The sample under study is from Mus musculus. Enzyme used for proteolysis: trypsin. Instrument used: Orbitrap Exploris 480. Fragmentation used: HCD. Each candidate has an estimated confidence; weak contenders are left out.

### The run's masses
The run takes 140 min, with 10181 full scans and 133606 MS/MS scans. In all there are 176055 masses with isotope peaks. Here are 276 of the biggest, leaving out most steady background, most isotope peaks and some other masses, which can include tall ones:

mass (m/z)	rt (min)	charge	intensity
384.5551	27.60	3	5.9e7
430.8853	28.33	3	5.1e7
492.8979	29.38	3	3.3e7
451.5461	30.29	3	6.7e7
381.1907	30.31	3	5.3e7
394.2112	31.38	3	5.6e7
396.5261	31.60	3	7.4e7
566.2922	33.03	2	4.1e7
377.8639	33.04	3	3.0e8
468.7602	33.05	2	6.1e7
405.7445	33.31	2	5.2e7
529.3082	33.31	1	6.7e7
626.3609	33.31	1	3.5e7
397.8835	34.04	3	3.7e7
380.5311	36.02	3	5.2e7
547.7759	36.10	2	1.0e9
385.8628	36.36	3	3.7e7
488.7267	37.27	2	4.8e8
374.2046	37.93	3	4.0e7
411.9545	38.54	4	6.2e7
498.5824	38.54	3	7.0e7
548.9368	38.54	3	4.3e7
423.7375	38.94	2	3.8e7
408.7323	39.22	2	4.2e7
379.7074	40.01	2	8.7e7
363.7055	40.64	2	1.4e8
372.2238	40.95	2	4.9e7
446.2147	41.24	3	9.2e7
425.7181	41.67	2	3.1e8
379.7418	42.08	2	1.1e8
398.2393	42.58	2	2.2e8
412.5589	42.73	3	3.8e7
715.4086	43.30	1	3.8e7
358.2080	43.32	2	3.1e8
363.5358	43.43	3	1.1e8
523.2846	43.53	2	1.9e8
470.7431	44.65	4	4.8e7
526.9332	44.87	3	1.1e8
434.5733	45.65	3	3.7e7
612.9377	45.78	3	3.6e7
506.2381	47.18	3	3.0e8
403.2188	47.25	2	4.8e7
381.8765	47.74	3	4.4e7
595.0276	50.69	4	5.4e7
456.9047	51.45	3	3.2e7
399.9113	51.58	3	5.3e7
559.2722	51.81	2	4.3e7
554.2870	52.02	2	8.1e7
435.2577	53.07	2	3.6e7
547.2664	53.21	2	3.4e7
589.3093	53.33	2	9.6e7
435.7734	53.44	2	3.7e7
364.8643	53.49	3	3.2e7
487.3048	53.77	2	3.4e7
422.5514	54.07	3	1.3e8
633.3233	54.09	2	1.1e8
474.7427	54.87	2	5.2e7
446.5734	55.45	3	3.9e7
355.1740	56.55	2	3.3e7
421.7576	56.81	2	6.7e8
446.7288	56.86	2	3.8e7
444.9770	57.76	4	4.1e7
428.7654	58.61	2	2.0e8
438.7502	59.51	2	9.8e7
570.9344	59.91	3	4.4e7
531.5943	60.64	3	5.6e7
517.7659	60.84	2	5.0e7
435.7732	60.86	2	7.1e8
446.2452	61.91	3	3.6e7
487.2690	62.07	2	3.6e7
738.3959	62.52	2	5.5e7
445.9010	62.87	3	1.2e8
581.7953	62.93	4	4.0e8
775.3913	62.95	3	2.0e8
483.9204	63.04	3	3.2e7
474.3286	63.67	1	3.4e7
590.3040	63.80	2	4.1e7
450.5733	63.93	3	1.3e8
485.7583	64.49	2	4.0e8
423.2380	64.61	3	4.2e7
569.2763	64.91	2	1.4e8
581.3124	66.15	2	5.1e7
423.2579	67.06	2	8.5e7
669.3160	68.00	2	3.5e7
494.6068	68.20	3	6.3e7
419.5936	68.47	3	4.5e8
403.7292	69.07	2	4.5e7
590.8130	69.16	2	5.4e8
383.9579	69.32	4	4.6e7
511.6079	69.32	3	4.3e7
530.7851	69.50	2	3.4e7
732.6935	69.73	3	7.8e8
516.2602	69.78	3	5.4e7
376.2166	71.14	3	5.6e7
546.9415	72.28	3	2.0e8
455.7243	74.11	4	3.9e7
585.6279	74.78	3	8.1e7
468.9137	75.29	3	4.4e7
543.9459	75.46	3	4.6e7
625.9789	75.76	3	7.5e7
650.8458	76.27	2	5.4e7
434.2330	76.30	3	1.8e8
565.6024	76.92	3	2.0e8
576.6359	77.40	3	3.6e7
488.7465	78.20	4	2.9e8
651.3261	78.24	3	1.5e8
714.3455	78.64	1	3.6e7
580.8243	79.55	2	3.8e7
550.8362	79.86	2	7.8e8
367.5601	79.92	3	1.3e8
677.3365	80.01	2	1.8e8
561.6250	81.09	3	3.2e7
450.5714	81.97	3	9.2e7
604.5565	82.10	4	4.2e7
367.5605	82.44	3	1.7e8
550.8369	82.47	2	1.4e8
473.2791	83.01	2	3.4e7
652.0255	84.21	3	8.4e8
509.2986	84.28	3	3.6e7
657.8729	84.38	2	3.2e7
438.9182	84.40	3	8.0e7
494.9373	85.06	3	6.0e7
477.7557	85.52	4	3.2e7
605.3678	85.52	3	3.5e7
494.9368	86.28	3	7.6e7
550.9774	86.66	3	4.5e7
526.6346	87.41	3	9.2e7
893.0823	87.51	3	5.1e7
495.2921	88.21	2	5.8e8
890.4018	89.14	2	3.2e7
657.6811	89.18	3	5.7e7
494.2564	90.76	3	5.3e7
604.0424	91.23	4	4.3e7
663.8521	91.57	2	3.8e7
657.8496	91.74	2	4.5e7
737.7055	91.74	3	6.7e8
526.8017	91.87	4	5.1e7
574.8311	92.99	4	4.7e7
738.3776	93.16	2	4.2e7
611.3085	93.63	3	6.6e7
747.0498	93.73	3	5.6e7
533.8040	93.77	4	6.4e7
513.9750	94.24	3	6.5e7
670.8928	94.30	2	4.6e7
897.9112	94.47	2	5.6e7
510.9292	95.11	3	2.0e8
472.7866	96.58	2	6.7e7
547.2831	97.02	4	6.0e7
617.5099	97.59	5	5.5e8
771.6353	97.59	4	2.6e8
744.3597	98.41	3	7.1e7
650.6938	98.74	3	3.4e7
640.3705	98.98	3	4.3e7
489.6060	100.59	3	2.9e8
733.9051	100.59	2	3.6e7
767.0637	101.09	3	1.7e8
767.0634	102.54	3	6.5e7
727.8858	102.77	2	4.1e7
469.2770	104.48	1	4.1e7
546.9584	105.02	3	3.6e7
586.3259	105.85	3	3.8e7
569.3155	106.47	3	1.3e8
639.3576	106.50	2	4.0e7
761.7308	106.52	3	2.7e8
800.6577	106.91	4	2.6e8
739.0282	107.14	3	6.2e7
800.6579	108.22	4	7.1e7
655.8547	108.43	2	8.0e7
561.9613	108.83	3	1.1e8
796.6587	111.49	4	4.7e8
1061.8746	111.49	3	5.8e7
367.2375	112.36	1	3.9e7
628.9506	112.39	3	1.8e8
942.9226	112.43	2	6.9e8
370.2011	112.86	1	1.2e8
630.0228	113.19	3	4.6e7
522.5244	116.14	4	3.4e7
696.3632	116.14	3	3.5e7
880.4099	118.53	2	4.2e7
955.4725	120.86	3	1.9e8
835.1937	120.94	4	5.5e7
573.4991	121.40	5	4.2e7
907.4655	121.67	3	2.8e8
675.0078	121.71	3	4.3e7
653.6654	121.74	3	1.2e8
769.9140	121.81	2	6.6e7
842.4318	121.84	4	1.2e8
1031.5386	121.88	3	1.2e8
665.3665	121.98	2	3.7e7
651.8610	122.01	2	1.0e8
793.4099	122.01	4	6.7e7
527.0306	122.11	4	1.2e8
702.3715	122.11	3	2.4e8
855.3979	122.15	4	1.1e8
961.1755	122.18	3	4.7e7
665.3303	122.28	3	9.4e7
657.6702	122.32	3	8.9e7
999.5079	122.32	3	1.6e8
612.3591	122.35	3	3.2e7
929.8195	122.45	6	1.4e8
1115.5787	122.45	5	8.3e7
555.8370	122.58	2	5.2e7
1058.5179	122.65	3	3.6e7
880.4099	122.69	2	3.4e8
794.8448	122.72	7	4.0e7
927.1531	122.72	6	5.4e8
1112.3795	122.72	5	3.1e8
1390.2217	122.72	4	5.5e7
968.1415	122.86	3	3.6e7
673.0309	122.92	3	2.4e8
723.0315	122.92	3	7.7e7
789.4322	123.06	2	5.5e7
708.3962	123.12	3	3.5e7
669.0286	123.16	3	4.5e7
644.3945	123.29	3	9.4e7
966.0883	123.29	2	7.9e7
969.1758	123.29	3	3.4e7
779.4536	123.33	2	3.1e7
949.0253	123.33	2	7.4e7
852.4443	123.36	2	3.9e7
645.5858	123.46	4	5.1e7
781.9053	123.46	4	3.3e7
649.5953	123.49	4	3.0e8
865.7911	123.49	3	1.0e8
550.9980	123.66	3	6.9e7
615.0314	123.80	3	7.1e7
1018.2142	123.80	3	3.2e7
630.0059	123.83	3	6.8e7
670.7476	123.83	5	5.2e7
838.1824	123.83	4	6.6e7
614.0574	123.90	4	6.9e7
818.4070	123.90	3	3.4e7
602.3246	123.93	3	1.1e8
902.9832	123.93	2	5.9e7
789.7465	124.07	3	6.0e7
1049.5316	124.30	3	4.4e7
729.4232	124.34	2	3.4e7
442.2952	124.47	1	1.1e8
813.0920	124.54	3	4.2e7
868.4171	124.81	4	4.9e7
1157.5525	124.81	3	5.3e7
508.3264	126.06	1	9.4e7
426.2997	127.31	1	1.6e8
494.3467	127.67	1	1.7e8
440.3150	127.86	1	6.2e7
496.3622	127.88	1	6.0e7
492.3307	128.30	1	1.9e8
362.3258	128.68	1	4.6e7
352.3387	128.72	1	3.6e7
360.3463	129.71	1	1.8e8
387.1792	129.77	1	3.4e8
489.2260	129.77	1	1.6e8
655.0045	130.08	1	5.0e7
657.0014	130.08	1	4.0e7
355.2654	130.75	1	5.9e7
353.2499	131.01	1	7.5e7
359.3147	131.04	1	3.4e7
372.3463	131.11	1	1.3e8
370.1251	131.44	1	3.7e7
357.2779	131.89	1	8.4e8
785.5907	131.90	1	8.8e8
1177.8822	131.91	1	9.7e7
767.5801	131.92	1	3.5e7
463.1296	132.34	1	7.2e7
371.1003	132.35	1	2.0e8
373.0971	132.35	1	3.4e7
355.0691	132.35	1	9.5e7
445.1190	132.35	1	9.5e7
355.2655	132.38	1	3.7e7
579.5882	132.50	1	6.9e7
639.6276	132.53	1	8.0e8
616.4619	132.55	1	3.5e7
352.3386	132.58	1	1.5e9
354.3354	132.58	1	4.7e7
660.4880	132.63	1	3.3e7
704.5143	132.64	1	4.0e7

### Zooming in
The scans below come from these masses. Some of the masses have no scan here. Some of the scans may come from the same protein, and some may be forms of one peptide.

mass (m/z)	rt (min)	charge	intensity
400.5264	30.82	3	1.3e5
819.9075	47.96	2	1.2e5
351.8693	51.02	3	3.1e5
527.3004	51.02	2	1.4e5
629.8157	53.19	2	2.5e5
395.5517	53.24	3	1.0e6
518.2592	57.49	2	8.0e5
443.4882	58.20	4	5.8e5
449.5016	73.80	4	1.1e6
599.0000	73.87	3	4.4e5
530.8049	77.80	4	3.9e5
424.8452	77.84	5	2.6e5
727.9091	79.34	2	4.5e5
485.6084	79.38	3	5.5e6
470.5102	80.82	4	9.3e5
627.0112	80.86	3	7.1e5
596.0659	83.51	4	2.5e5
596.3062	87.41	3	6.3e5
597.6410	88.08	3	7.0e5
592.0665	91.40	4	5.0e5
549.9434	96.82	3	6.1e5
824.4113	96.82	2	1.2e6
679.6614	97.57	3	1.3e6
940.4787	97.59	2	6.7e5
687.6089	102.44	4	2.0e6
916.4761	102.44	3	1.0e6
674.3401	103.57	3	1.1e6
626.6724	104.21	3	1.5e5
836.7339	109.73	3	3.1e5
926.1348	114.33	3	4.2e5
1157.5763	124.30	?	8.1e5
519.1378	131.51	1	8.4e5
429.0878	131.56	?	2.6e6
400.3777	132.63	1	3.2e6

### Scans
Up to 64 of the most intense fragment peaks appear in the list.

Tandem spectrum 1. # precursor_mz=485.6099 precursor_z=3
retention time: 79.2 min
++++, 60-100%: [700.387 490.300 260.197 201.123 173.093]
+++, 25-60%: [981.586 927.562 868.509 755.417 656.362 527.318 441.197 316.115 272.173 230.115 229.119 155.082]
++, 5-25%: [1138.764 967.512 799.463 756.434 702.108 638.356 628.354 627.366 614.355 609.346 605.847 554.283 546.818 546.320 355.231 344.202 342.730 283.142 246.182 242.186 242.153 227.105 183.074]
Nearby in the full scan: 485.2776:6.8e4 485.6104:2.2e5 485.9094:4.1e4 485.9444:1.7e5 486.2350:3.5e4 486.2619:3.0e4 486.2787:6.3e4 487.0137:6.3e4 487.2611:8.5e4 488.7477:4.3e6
Fragment matches:
ion	m/z
y4	490.300
b2	173.093
b2-H2O	155.082
y8	981.586
y7	868.509
y6	755.417
y9-NH3²⁺	546.818
y5	627.366
int(QLL)	355.231
y10²⁺	605.847
y2	246.182
Potential peptides:
1) ATATQLLQHPFVK picked at isotope +1 (confidence 0.90)
Source protein: Serine/threonine-protein kinase 4 (Stk4, Q9JI11)

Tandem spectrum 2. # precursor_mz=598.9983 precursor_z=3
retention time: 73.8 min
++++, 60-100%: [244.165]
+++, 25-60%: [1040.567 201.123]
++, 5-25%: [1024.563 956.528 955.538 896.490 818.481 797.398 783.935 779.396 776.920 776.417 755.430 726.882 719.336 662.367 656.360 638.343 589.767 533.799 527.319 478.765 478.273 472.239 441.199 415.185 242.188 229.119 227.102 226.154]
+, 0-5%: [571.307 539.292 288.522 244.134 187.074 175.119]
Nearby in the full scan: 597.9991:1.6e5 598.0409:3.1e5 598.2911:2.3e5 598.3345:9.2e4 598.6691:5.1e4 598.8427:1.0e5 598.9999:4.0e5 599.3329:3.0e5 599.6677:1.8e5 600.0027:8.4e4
Fragment matches:
ion	m/z
y2	244.165
a2	201.123
y9	1040.567
b2	229.119
b14²⁺ isotope	776.920
b7	755.430
b14²⁺	776.417
y2-H2O	226.154
int(PEVD)	441.199
b4	415.185
int(IK)	242.188
b6-H2O	638.343
y14²⁺	783.935
int(DIKD)	472.239
b6	656.360
int(PE)	227.102
Potential peptides:
1) VEGEIKVPEVDIKDPK (confidence 0.90)
Source protein: AHNAK nucleoprotein (Ahnak, E9Q616)

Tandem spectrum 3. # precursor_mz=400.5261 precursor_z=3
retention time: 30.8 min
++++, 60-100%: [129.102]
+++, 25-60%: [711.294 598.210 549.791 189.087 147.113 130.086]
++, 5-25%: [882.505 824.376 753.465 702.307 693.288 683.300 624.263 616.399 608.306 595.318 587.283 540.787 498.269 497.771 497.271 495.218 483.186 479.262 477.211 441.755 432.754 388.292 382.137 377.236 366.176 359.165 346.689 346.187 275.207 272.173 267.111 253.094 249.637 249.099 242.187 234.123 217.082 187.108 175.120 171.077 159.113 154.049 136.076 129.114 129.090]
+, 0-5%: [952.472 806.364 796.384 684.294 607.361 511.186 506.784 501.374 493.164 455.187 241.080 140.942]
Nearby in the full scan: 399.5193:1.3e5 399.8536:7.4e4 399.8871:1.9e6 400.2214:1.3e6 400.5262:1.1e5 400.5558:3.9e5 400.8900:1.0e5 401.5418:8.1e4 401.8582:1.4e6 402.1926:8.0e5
Fragment matches:
ion	m/z
y6-NH3	711.294
y7-NH3	824.376
y2	272.173
y4	498.269
y4²⁺	249.637
b5	587.283
b3	359.165
b6	702.307
y1	175.120
a1	129.114
b6-H2O	684.294
Potential peptides:
1) RSDLDDPEPR (confidence 0.95)
Source protein: Eukaryotic elongation factor 2 kinase (Eef2k, O08796)
Likely interfering peptide: VSEEHDILKK, 3+, precursor 399.89. Ions: y1 147.113, b2 187.108, y2 275.207, y3 388.292, y4 501.374, y6 753.465, y7 882.505

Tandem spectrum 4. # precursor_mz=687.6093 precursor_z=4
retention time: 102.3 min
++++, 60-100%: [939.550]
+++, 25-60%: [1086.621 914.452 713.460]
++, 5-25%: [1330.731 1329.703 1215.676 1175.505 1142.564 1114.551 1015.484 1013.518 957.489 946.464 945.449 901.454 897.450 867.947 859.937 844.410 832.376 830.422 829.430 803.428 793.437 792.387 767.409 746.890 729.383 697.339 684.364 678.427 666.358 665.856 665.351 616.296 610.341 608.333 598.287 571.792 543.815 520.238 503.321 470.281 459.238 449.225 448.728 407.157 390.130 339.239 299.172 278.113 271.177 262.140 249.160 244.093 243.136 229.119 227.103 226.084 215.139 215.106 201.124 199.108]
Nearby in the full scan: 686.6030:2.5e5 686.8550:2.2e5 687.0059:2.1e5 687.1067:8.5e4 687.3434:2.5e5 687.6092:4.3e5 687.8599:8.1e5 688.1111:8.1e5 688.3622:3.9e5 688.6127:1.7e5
Fragment matches:
ion	m/z
y8	939.550
y6	713.460
b8	914.452
y9	1086.621
b6-H2O	666.358
int(YN)	278.113
int(NE)	244.093
int(YNE)	407.157
y12²⁺	746.890
y8²⁺	470.281
y11	1329.703
int(PE)	227.103
y4	503.321
int(EV)	229.119
y14²⁺	867.947
b9	1013.518
y2	262.140
b21³⁺	829.430
y10	1215.676
b19-NH3²⁺	1114.551
y9²⁺	543.815
int(EL-CO)	215.139
int(PIK)	339.239
b3	299.172
y13²⁺	803.428
b6	684.364
b10²⁺	571.792
y11²⁺ isotope	665.856
int(PE-CO)	199.108
y11²⁺	665.351
b7-H2O	767.409
b8-NH3²⁺	449.225
b10	1142.564
b8-H2O²⁺	448.728
a3	271.177
int(ELYN)	520.238
int(EL)	243.136
y10²⁺	608.333
int(EV-CO)	201.124
int(NE-H2O)	226.084
Potential peptides:
1) NALKQETEVELYNEFPEPIKLDK (confidence 0.99)
Source protein: Ras-related protein Rab-7a (Rab7a, P51150)

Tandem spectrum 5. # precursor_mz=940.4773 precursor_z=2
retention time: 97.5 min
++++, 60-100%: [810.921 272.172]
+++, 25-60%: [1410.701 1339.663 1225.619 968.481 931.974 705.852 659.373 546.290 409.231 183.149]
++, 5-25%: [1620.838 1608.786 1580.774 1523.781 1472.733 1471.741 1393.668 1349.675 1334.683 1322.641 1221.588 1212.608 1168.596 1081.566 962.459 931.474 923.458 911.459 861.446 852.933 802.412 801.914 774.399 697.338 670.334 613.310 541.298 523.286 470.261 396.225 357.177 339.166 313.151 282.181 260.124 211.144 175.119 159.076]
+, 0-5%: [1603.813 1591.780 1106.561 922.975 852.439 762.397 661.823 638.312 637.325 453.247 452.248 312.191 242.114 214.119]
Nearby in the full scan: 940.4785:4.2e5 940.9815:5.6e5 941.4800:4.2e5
Fragment matches:
ion	m/z
y2	272.172
p-NH3²⁺	931.974
y7	802.412
b16	1608.786
y8	931.474
y1	175.119
y14	1472.733
y11-H2O	1212.608
b16-NH3	1591.780
Potential peptides:
1) GPPRNAGEIGEMKDGVPR (confidence 0.35)
2) anything else (confidence 0.65)
Source protein: Y-box binding protein (Igf2bp3, Q64369), if the peptide is right

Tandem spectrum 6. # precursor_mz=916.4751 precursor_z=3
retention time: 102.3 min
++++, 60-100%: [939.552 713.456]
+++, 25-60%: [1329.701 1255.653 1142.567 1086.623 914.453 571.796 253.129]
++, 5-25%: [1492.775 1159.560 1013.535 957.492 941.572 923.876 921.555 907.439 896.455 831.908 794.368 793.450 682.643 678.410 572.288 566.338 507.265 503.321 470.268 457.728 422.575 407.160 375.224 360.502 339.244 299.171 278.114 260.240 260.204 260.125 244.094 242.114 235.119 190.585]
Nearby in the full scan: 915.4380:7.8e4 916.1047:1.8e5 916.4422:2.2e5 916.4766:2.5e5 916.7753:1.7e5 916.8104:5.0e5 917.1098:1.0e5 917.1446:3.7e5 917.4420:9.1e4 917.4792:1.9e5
The same neutral mass as scan 4, in a different charge state and at about the same time. Recurring here: that scan's b9, b10, b10²⁺, y4, y6, y8, y9 and y11.
Fragment matches:
ion	m/z
y8	939.552
y6	713.456
b10	1142.567
b8	914.453
y11	1329.701
y9	1086.623
b11	1255.653
b10²⁺	571.796
y12	1492.775
b9²⁺	507.265
b9	1013.535
y4	503.321
b3	299.171
int(NE)	244.094
int(YN)	278.114
y8-H2O	921.555
int(YNE)	407.160
y3	375.224
b8-H2O	896.455
b8²⁺	457.728
Potential peptides:
1) NALKQETEVELYNEFPEPIKLDK (confidence 0.99)
Source protein: Ras-related protein Rab-7a (Rab7a, P51150)

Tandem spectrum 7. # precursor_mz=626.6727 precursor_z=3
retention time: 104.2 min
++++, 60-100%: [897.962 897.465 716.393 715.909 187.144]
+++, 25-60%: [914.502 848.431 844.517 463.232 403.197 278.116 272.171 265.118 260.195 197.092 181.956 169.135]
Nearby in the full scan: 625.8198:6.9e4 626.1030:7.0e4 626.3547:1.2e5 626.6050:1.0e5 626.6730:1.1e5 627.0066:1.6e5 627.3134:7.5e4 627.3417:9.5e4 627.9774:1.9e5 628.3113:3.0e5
Fragment matches:
ion	m/z
y12²⁺	715.909
y3²⁺	187.144
y2	260.195
b2	278.116
y7	844.517
Potential peptides:
1) YNAVTGEWLKDEVLIK (confidence 0.90)
Source protein: Eukaryotic elongation factor 2 kinase (Eef2k, O08796)

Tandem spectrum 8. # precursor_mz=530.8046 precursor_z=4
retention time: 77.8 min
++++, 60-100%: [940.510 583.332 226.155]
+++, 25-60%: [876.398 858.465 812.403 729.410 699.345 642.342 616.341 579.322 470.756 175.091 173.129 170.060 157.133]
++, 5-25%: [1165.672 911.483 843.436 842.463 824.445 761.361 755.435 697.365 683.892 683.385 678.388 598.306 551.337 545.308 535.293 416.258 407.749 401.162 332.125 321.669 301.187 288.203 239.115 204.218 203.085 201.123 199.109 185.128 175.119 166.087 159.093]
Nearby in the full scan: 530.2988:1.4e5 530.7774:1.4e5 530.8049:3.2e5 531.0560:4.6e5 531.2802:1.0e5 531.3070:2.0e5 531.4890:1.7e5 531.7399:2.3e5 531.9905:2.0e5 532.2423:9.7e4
Fragment matches:
ion	m/z
y9	940.510
y11²⁺	583.332
y2-H2O	226.155
b6	642.342
y9²⁺	470.756
b8	842.463
y13²⁺ isotope	683.892
y11	1165.672
y17²⁺	911.483
b8-H2O	824.445
y13²⁺	683.385
y3	301.187
b7	755.435
b4-NH3²⁺	199.109
Potential peptides:
1) IKGDLDISIPKPEGDLKGPK (confidence 0.90)
Source protein: AHNAK nucleoprotein (Ahnak, E9Q616)
Likely interfering peptide: AMEIAEALGR, 2+, precursor 530.78. Ions: y1 175.119, b2 203.085, b3 332.125, y4 416.258, y5 545.308, y6 616.341, y8 858.465

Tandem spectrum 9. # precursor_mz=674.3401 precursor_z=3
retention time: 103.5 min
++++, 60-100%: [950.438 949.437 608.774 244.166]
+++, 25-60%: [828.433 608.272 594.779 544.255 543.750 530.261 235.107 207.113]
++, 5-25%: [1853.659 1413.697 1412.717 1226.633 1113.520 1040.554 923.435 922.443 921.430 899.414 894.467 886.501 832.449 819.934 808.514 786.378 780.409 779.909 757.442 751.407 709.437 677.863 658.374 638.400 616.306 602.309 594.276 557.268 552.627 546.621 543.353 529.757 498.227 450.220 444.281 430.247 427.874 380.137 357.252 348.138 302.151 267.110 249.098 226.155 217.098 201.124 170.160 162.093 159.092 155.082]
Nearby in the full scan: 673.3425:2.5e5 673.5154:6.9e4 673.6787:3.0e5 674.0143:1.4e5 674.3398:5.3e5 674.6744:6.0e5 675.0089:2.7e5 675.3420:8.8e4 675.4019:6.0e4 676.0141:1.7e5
Fragment matches:
ion	m/z
y2	244.166
y16²⁺	828.433
b2	235.107
a2	207.113
y12	1226.633
b2-H2O	217.098
y6	658.374
y2-H2O	226.155
y16³⁺	552.627
int(PGF)	302.151
y7	757.442
y10	1040.554
y15²⁺ isotope	780.409
y5	543.353
int(PGFK)	430.247
y4	444.281
b3-H2O	348.138
y13²⁺	677.863
y15²⁺	779.909
int(PGFKGE)	616.306
y16-NH3²⁺	819.934
y8	886.501
y3	357.252
y14²⁺	751.407
Potential peptides:
1) FSMPGFKGEGPEVDVSLPK (confidence 0.99)
Source protein: AHNAK nucleoprotein (Ahnak, E9Q616)

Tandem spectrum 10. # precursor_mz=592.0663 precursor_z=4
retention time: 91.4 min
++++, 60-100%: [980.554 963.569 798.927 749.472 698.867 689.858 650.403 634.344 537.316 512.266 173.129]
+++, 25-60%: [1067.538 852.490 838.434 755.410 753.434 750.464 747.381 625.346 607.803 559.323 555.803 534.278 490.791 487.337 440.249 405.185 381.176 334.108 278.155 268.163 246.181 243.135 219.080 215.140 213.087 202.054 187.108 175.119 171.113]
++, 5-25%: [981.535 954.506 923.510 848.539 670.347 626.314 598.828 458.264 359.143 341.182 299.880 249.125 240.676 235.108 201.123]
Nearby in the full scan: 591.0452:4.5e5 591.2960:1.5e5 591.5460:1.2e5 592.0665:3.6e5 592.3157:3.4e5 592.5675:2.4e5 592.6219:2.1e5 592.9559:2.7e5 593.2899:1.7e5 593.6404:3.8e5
Fragment matches:
ion	m/z
y13²⁺	698.867
y9	980.554
y15²⁺	798.927
y13-H2O²⁺	689.858
y4	512.266
y12²⁺	634.344
y5	625.346
b2	187.108
b5-H2O	440.249
y2	278.155
y14²⁺	755.410
y6	753.434
b9-H2O	838.434
b3-H2O	268.163
y9²⁺	490.791
b7	670.347
y18²⁺	954.506
y11²⁺	598.828
b5	458.264
Potential peptides:
1) VSVATPDVSLEASEGAVKLPHMK (confidence 0.99)
Source protein: AHNAK nucleoprotein (Ahnak, E9Q616)

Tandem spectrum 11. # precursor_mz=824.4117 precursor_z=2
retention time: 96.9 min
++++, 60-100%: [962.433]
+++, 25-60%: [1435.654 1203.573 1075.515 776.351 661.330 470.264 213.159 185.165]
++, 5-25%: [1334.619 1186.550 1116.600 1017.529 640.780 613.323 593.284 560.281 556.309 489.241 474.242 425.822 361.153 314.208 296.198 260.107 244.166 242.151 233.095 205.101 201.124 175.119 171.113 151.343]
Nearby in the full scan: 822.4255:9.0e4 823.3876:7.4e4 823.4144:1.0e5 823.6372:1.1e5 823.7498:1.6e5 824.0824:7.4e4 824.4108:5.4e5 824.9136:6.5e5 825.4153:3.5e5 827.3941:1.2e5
Fragment matches:
ion	m/z
y8	962.433
y9	1075.515
y7	776.351
y6	661.330
y12	1435.654
y10	1203.573
a2	185.165
b2	213.159
b3	314.208
y10-NH3	1186.550
int(TMQ)	361.153
y11	1334.619
b3-H2O	296.198
int(TMQI)	474.242
int(TM-CO)	205.101
y4	489.241
int(MQ)	260.107
int(TM)	233.095
y1	175.119
y5	560.281
int(QI)	242.151
y10-H2O²⁺	593.284
int(VT)	201.124
Potential peptides:
1) LVTMQIWDTAGQER (confidence 0.99)
Source protein: Ras-related protein Rab-7a (Rab7a, P51150)

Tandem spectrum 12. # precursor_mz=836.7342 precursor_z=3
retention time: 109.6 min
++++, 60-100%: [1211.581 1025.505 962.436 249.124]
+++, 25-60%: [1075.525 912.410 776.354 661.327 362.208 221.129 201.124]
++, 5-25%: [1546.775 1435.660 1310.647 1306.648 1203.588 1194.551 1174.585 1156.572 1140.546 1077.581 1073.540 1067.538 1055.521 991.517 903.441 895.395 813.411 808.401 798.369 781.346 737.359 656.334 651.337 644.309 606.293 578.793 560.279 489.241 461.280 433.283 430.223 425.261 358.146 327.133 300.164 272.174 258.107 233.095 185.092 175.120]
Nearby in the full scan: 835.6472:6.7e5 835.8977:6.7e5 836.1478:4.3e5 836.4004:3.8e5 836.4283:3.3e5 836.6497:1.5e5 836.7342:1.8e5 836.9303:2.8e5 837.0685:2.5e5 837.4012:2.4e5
Relative to scan 11, the neutral mass is about 860.37 Da heavier. The peaks in common include that scan's y4, y5, y6, y7, y8, y9, y10 and y12. Moved by the same mass: scan 11's b2 to 1073.540 (b9 here), b3 to 1174.585 (b10 here).
Fragment matches:
ion	m/z
y8	962.436
y7	776.354
y6	661.327
y9	1075.525
a2	201.124
b3-H2O	358.146
b10-H2O	1156.572
b9-H2O	1055.521
y1	175.120
y4	489.241
y5	560.279
y10	1203.588
b10	1174.585
b9	1073.540
b10-H2O²⁺	578.793
y19²⁺	1140.546
b13	1546.775
y12	1435.660
y6-NH3	644.309
Potential peptides:
1) EVM[+15.9949]VDDRLVTMQIWDTAGQER (confidence 0.99)
Source protein: Ras-related protein Rab-7a (Rab7a, P51150)
Likely interfering peptide: TFLVWINEEDHLR, 2+, precursor 836.43. Ions: b2 249.124, b3 362.208, y3 425.261, b4 461.280, y8 1025.505, y9 1211.581, y10 1310.647

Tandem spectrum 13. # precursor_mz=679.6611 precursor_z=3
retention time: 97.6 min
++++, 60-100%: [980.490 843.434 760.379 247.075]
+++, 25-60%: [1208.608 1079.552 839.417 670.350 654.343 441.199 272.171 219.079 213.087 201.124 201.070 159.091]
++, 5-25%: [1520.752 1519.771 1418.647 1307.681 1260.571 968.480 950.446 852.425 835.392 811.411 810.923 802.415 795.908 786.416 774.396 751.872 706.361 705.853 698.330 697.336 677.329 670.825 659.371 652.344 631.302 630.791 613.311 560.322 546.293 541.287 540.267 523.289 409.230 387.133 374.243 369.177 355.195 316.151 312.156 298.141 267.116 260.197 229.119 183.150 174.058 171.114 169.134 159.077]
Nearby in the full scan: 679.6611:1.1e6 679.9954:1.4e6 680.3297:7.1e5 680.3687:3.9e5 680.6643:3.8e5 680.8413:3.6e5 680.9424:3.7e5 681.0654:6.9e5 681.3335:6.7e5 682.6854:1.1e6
Fragment matches:
ion	m/z
b2	247.075
y13²⁺	760.379
y7	843.434
y8	980.490
int(PDVE)	441.199
imm(W)	159.091
y15²⁺	839.417
y9	1079.552
a2	219.079
int(PD)	213.087
y10	1208.608
int(IS)	201.124
y11²⁺	654.343
y13	1519.771
int(PDVEVH)	677.329
y6	786.416
int(PDVEV)	540.267
int(PDV)	312.156
y14²⁺	795.908
y2	260.197
int(SA)	159.077
int(DIS)	316.151
y4	560.322
int(DIS-H2O)	298.141
y3	374.243
y13-NH3²⁺	751.872
y11	1307.681
int(DI)	229.119
Potential peptides:
1) MDISAPDVEVHGPEWNLK (confidence 0.99)
Source protein: AHNAK nucleoprotein (Ahnak, E9Q616)

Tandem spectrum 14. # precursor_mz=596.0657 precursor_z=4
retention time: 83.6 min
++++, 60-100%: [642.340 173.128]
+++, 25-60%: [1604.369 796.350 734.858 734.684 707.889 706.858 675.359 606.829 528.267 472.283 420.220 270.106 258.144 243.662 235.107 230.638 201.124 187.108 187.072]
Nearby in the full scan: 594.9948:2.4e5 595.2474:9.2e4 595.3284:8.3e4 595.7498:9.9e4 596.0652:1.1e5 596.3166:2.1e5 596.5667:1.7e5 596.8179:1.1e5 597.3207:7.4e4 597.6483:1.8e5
Compared with scan 10, the neutral mass is about 16.00 Da heavier. Recurring here: that scan's b2. Shifted by that mass, divided by the ion's charge: that scan's y4 to 528.267, y11²⁺ to 606.829, y12²⁺ to 642.340, y13²⁺ to 706.858.
Fragment matches:
ion	m/z
y12²⁺	642.340
b2	187.108
y13²⁺	706.858
y4	528.267
y11²⁺	606.829
int(SVA)	258.144
Potential peptides:
1) VSVATPDVSLEASEGAVKLPHM[+15.9949]K (confidence 0.60)
2) anything else (confidence 0.40)
Source protein: AHNAK nucleoprotein (Ahnak, E9Q616), if the peptide is right

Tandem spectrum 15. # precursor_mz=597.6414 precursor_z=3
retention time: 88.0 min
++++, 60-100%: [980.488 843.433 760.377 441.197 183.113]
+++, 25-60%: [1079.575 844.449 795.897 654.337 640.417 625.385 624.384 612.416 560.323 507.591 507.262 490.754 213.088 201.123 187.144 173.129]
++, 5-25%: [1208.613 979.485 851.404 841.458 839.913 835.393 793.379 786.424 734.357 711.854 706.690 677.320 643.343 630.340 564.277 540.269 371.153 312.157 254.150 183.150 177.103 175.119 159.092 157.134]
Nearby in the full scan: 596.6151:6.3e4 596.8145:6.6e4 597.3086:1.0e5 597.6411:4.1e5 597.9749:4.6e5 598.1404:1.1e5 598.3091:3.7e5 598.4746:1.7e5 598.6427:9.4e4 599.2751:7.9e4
Compared with scan 13, the neutral mass is about 246.06 Da lighter. Recurring here: scan 13's y6, y7, y8, y9, y10, y11²⁺, y13²⁺ and y14²⁺.
Fragment matches:
ion	m/z
y13²⁺	760.377
b2-H2O	183.113
y8	980.488
y7	843.433
int(PDVE)	441.197
a2	173.129
int(PD)	213.088
y8²⁺	490.754
b2	201.123
y11²⁺	654.337
y9	1079.575
y4	560.323
y14²⁺	795.897
y6	786.424
y10	1208.613
imm(W)	159.092
y12²⁺	711.854
b3-H2O	254.150
int(PDVEV)	540.269
int(PDV)	312.157
Potential peptides:
1) ISAPDVEVHGPEWNLK (confidence 0.99)
Source protein: AHNAK nucleoprotein (Ahnak, E9Q616)

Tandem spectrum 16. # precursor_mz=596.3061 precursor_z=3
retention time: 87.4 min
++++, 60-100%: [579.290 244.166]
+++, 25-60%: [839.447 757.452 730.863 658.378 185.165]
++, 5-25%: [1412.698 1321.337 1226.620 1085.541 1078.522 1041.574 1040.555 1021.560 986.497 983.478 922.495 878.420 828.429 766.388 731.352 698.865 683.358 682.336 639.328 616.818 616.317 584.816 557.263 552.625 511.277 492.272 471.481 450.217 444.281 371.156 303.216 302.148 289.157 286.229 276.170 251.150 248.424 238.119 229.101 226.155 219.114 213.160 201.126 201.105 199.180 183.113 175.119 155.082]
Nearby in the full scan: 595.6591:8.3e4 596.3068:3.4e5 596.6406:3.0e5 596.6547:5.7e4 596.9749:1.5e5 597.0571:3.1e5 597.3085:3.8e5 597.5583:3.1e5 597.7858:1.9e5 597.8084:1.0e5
Relative to scan 9, this peptide measures about 234.10 Da lighter. Recurring here: that scan's y2, y4, y6, y7, y10, y12, y16²⁺ and y16³⁺.
Fragment matches:
ion	m/z
y2	244.166
y6	658.378
y7	757.452
y2-H2O	226.155
y4	444.281
y12	1226.620
y16²⁺	828.429
y16³⁺	552.625
b2	229.101
int(PGF)	302.148
y10	1040.555
y9²⁺	492.272
a2	201.105
Potential peptides:
1) MPGFKGEGPEVDVSLPK (confidence 0.99)
Source protein: AHNAK nucleoprotein (Ahnak, E9Q616)

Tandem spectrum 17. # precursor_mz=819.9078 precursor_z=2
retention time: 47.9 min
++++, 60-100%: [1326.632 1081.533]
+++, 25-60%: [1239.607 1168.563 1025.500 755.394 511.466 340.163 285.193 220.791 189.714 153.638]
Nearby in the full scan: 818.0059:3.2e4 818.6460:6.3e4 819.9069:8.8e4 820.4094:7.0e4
Fragment matches:
ion	m/z
y14	1326.632
y11	1081.533
y13	1239.607
y12	1168.563
Potential peptides:
1) AGAISASGPELEGAGHSK (confidence 0.60)
2) anything else (confidence 0.40)
Source protein: AHNAK nucleoprotein (Ahnak, E9Q616), if the peptide is right

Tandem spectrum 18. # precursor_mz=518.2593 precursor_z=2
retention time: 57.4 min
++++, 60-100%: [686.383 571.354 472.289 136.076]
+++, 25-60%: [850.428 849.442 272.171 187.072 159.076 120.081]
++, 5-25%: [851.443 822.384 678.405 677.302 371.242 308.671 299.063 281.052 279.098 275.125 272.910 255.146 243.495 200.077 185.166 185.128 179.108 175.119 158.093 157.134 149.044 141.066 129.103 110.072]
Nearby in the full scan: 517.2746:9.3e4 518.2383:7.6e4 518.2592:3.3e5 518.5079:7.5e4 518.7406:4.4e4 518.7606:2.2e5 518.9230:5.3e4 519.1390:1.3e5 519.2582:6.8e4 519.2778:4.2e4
Fragment matches:
ion	m/z
imm(Y)	136.076
y6	686.383
y4	472.289
y5	571.354
y7	849.442
y2	272.171
a2	159.076
b2	187.072
y1	175.119
int(YD)	279.098
y2-NH3	255.146
y3	371.242
y1-NH3	158.093
Potential peptides:
1) GEYDVTVPR (confidence 0.99)
Source protein: AHNAK nucleoprotein (Ahnak, E9Q616)

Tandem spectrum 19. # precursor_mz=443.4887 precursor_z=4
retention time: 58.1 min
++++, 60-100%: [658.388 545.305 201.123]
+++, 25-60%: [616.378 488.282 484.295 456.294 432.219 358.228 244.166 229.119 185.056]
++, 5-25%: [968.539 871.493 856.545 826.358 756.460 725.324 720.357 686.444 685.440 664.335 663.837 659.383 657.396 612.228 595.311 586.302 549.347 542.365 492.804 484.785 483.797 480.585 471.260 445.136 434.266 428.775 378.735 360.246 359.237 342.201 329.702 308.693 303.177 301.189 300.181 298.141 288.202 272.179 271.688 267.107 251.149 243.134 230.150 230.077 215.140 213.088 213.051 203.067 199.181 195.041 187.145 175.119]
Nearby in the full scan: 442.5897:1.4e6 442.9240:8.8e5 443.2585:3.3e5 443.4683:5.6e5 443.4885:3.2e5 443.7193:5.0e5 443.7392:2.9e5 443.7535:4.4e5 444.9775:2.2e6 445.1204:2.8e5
Fragment matches:
ion	m/z
y2	244.166
y6	657.396
a2	215.140
y3	301.189
y9	968.539
y8	871.493
y5²⁺	271.688
b2	243.134
y7²⁺	378.735
y5	542.365
y7	756.460
Potential peptides:
1) IEGEM[+15.9949]KVPDVDIKGPK (confidence 0.90)
Source protein: AHNAK nucleoprotein (Ahnak, E9Q616)

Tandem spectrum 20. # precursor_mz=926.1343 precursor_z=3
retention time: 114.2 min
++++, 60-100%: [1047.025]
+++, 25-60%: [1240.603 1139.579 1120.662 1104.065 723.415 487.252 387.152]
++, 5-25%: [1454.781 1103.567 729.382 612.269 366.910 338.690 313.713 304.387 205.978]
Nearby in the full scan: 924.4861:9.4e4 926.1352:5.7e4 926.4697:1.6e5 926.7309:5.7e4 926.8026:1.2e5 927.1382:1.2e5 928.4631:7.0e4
Fragment matches:
ion	m/z
y20²⁺	1047.025
y12	1240.603
y21²⁺ isotope	1104.065
b4	387.152
y5	487.252
y7	729.382
y21²⁺	1103.567
Potential peptides:
1) GDVDLALPNVEGDLKGPEIDIEGPEGK (confidence 0.60)
2) anything else (confidence 0.40)
Source protein: AHNAK nucleoprotein (Ahnak, E9Q616), if the peptide is right

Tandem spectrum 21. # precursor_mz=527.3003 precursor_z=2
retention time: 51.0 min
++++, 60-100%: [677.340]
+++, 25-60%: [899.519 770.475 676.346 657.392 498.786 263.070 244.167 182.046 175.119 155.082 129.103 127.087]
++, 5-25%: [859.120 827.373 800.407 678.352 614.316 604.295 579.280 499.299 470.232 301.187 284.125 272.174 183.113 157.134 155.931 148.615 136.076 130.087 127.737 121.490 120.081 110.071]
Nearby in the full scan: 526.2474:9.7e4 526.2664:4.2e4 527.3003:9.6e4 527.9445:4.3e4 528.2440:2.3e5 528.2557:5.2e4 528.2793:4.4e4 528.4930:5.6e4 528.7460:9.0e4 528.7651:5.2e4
Fragment matches:
ion	m/z
y1-H2O	129.103
b2	155.082
y7	770.475
a2	127.087
y6	657.392
y8	899.519
y9²⁺	498.786
y2	244.167
b3	284.125
y3	301.187
y1-NH3	130.087
Potential peptides:
1) GPELDLKGPK (confidence 0.99)
Source protein: AHNAK nucleoprotein (Ahnak, E9Q616)

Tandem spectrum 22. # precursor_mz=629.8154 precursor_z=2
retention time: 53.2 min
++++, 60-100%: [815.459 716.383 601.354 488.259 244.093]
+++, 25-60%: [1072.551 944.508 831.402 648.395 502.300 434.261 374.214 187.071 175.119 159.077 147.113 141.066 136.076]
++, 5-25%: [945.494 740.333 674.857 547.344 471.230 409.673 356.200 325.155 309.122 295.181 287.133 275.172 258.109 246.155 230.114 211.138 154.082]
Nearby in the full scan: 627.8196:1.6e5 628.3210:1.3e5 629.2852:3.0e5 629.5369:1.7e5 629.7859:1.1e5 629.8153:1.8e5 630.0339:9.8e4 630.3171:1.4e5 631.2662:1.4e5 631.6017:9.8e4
Fragment matches:
ion	m/z
y6	716.383
y7	815.459
b3	244.093
y8	944.508
b2	187.071
y1	147.113
a2	159.077
y4	502.300
y10	1072.551
y2	275.172
int(EGA)	258.109
Potential peptides:
1) GEGAEVDVNLQK (confidence 0.99)
Source protein: AHNAK nucleoprotein (Ahnak, E9Q616)

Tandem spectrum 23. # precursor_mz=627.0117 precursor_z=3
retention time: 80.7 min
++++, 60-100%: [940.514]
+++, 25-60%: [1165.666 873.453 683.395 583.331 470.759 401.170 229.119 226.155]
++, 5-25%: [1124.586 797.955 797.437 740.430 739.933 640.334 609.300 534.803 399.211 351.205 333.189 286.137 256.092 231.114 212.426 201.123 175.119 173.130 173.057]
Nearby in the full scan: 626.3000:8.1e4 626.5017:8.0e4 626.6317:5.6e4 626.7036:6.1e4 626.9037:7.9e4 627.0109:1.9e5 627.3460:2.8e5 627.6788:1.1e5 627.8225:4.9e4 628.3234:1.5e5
Compared with scan 8, the neutral mass is about 241.18 Da lighter. The peaks in common include that scan's y9, y9²⁺, y11, y11²⁺ and y13²⁺. Shifted by that mass: that scan's b6 to 401.170 (b4 here).
Fragment matches:
ion	m/z
y9	940.514
y2-H2O	226.155
y11²⁺	583.331
y11	1165.666
y9²⁺	470.759
b4	401.170
int(DL)	229.119
y13²⁺	683.395
int(IS)	201.123
y14²⁺ isotope	740.430
int(PEGDLK)	640.334
b3	286.137
int(IS-CO)	173.130
y10²⁺	534.803
b2	173.057
y15²⁺	797.437
y14²⁺	739.933
Potential peptides:
1) GDLDISIPKPEGDLKGPK (confidence 0.90)
Source protein: AHNAK nucleoprotein (Ahnak, E9Q616)

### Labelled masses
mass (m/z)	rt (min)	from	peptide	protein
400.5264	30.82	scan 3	RSDLDDPEPR	Eef2k
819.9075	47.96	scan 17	AGAISASGPELEGAGHSK (uncertain)	Ahnak, if the peptide is right
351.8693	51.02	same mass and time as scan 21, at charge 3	GPELDLKGPK	Ahnak
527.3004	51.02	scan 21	GPELDLKGPK	Ahnak
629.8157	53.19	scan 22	GEGAEVDVNLQK	Ahnak
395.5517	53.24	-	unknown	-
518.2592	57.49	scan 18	GEYDVTVPR	Ahnak
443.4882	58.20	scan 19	IEGEM[+15.9949]KVPDVDIKGPK	Ahnak
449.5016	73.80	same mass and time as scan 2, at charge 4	VEGEIKVPEVDIKDPK	Ahnak
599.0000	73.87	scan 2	VEGEIKVPEVDIKDPK	Ahnak
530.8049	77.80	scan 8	IKGDLDISIPKPEGDLKGPK	Ahnak
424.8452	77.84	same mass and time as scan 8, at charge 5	IKGDLDISIPKPEGDLKGPK	Ahnak
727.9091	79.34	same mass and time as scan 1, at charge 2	ATATQLLQHPFVK picked at isotope +1	Stk4
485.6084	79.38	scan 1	ATATQLLQHPFVK picked at isotope +1	Stk4
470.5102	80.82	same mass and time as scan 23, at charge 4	GDLDISIPKPEGDLKGPK	Ahnak
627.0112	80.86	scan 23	GDLDISIPKPEGDLKGPK	Ahnak
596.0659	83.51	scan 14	VSVATPDVSLEASEGAVKLPHM[+15.9949]K (uncertain)	Ahnak, if the peptide is right
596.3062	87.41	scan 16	MPGFKGEGPEVDVSLPK	Ahnak
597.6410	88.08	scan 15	ISAPDVEVHGPEWNLK	Ahnak
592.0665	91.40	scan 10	VSVATPDVSLEASEGAVKLPHMK	Ahnak
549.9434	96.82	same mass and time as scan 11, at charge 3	LVTMQIWDTAGQER	Rab7a
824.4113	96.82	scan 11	LVTMQIWDTAGQER	Rab7a
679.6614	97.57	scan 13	MDISAPDVEVHGPEWNLK	Ahnak
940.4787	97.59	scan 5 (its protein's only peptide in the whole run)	GPPRNAGEIGEMKDGVPR (only a guess)	Igf2bp3, if the peptide is right (rests on one peptide)
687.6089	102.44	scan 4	NALKQETEVELYNEFPEPIKLDK	Rab7a
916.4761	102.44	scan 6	NALKQETEVELYNEFPEPIKLDK	Rab7a
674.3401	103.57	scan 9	FSMPGFKGEGPEVDVSLPK	Ahnak
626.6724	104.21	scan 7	YNAVTGEWLKDEVLIK	Eef2k
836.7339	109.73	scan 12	EVM[+15.9949]VDDRLVTMQIWDTAGQER	Rab7a
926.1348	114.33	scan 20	GDVDLALPNVEGDLKGPEIDIEGPEGK (uncertain)	Ahnak, if the peptide is right
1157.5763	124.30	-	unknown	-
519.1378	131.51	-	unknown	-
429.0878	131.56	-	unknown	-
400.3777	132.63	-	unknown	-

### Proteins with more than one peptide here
- Scans 2, 8, 9, 10, 13, 15, 16, 18, 19, 21, 22 and 23: 12 peptides of AHNAK nucleoprotein (Ahnak, E9Q616). These scans cover residues 616-633, 833-841, 1219-1234, 1644-1655, 2327-2336, 3338-3356, 3552-3567, 4311-4330 and 5165-5187 of its 5656 residues. Scans 14, 17 and 20 may belong here too.
- Scans 3 and 7: 2 peptides of Eukaryotic elongation factor 2 kinase (Eef2k, O08796). These scans cover residues 116-131 and 447-456 of its 724 residues.
- Scans 4, 6, 11 and 12: 3 peptides of Ras-related protein Rab-7a (Rab7a, P51150). These scans cover residues 49-69 and 172-194 of its 207 residues.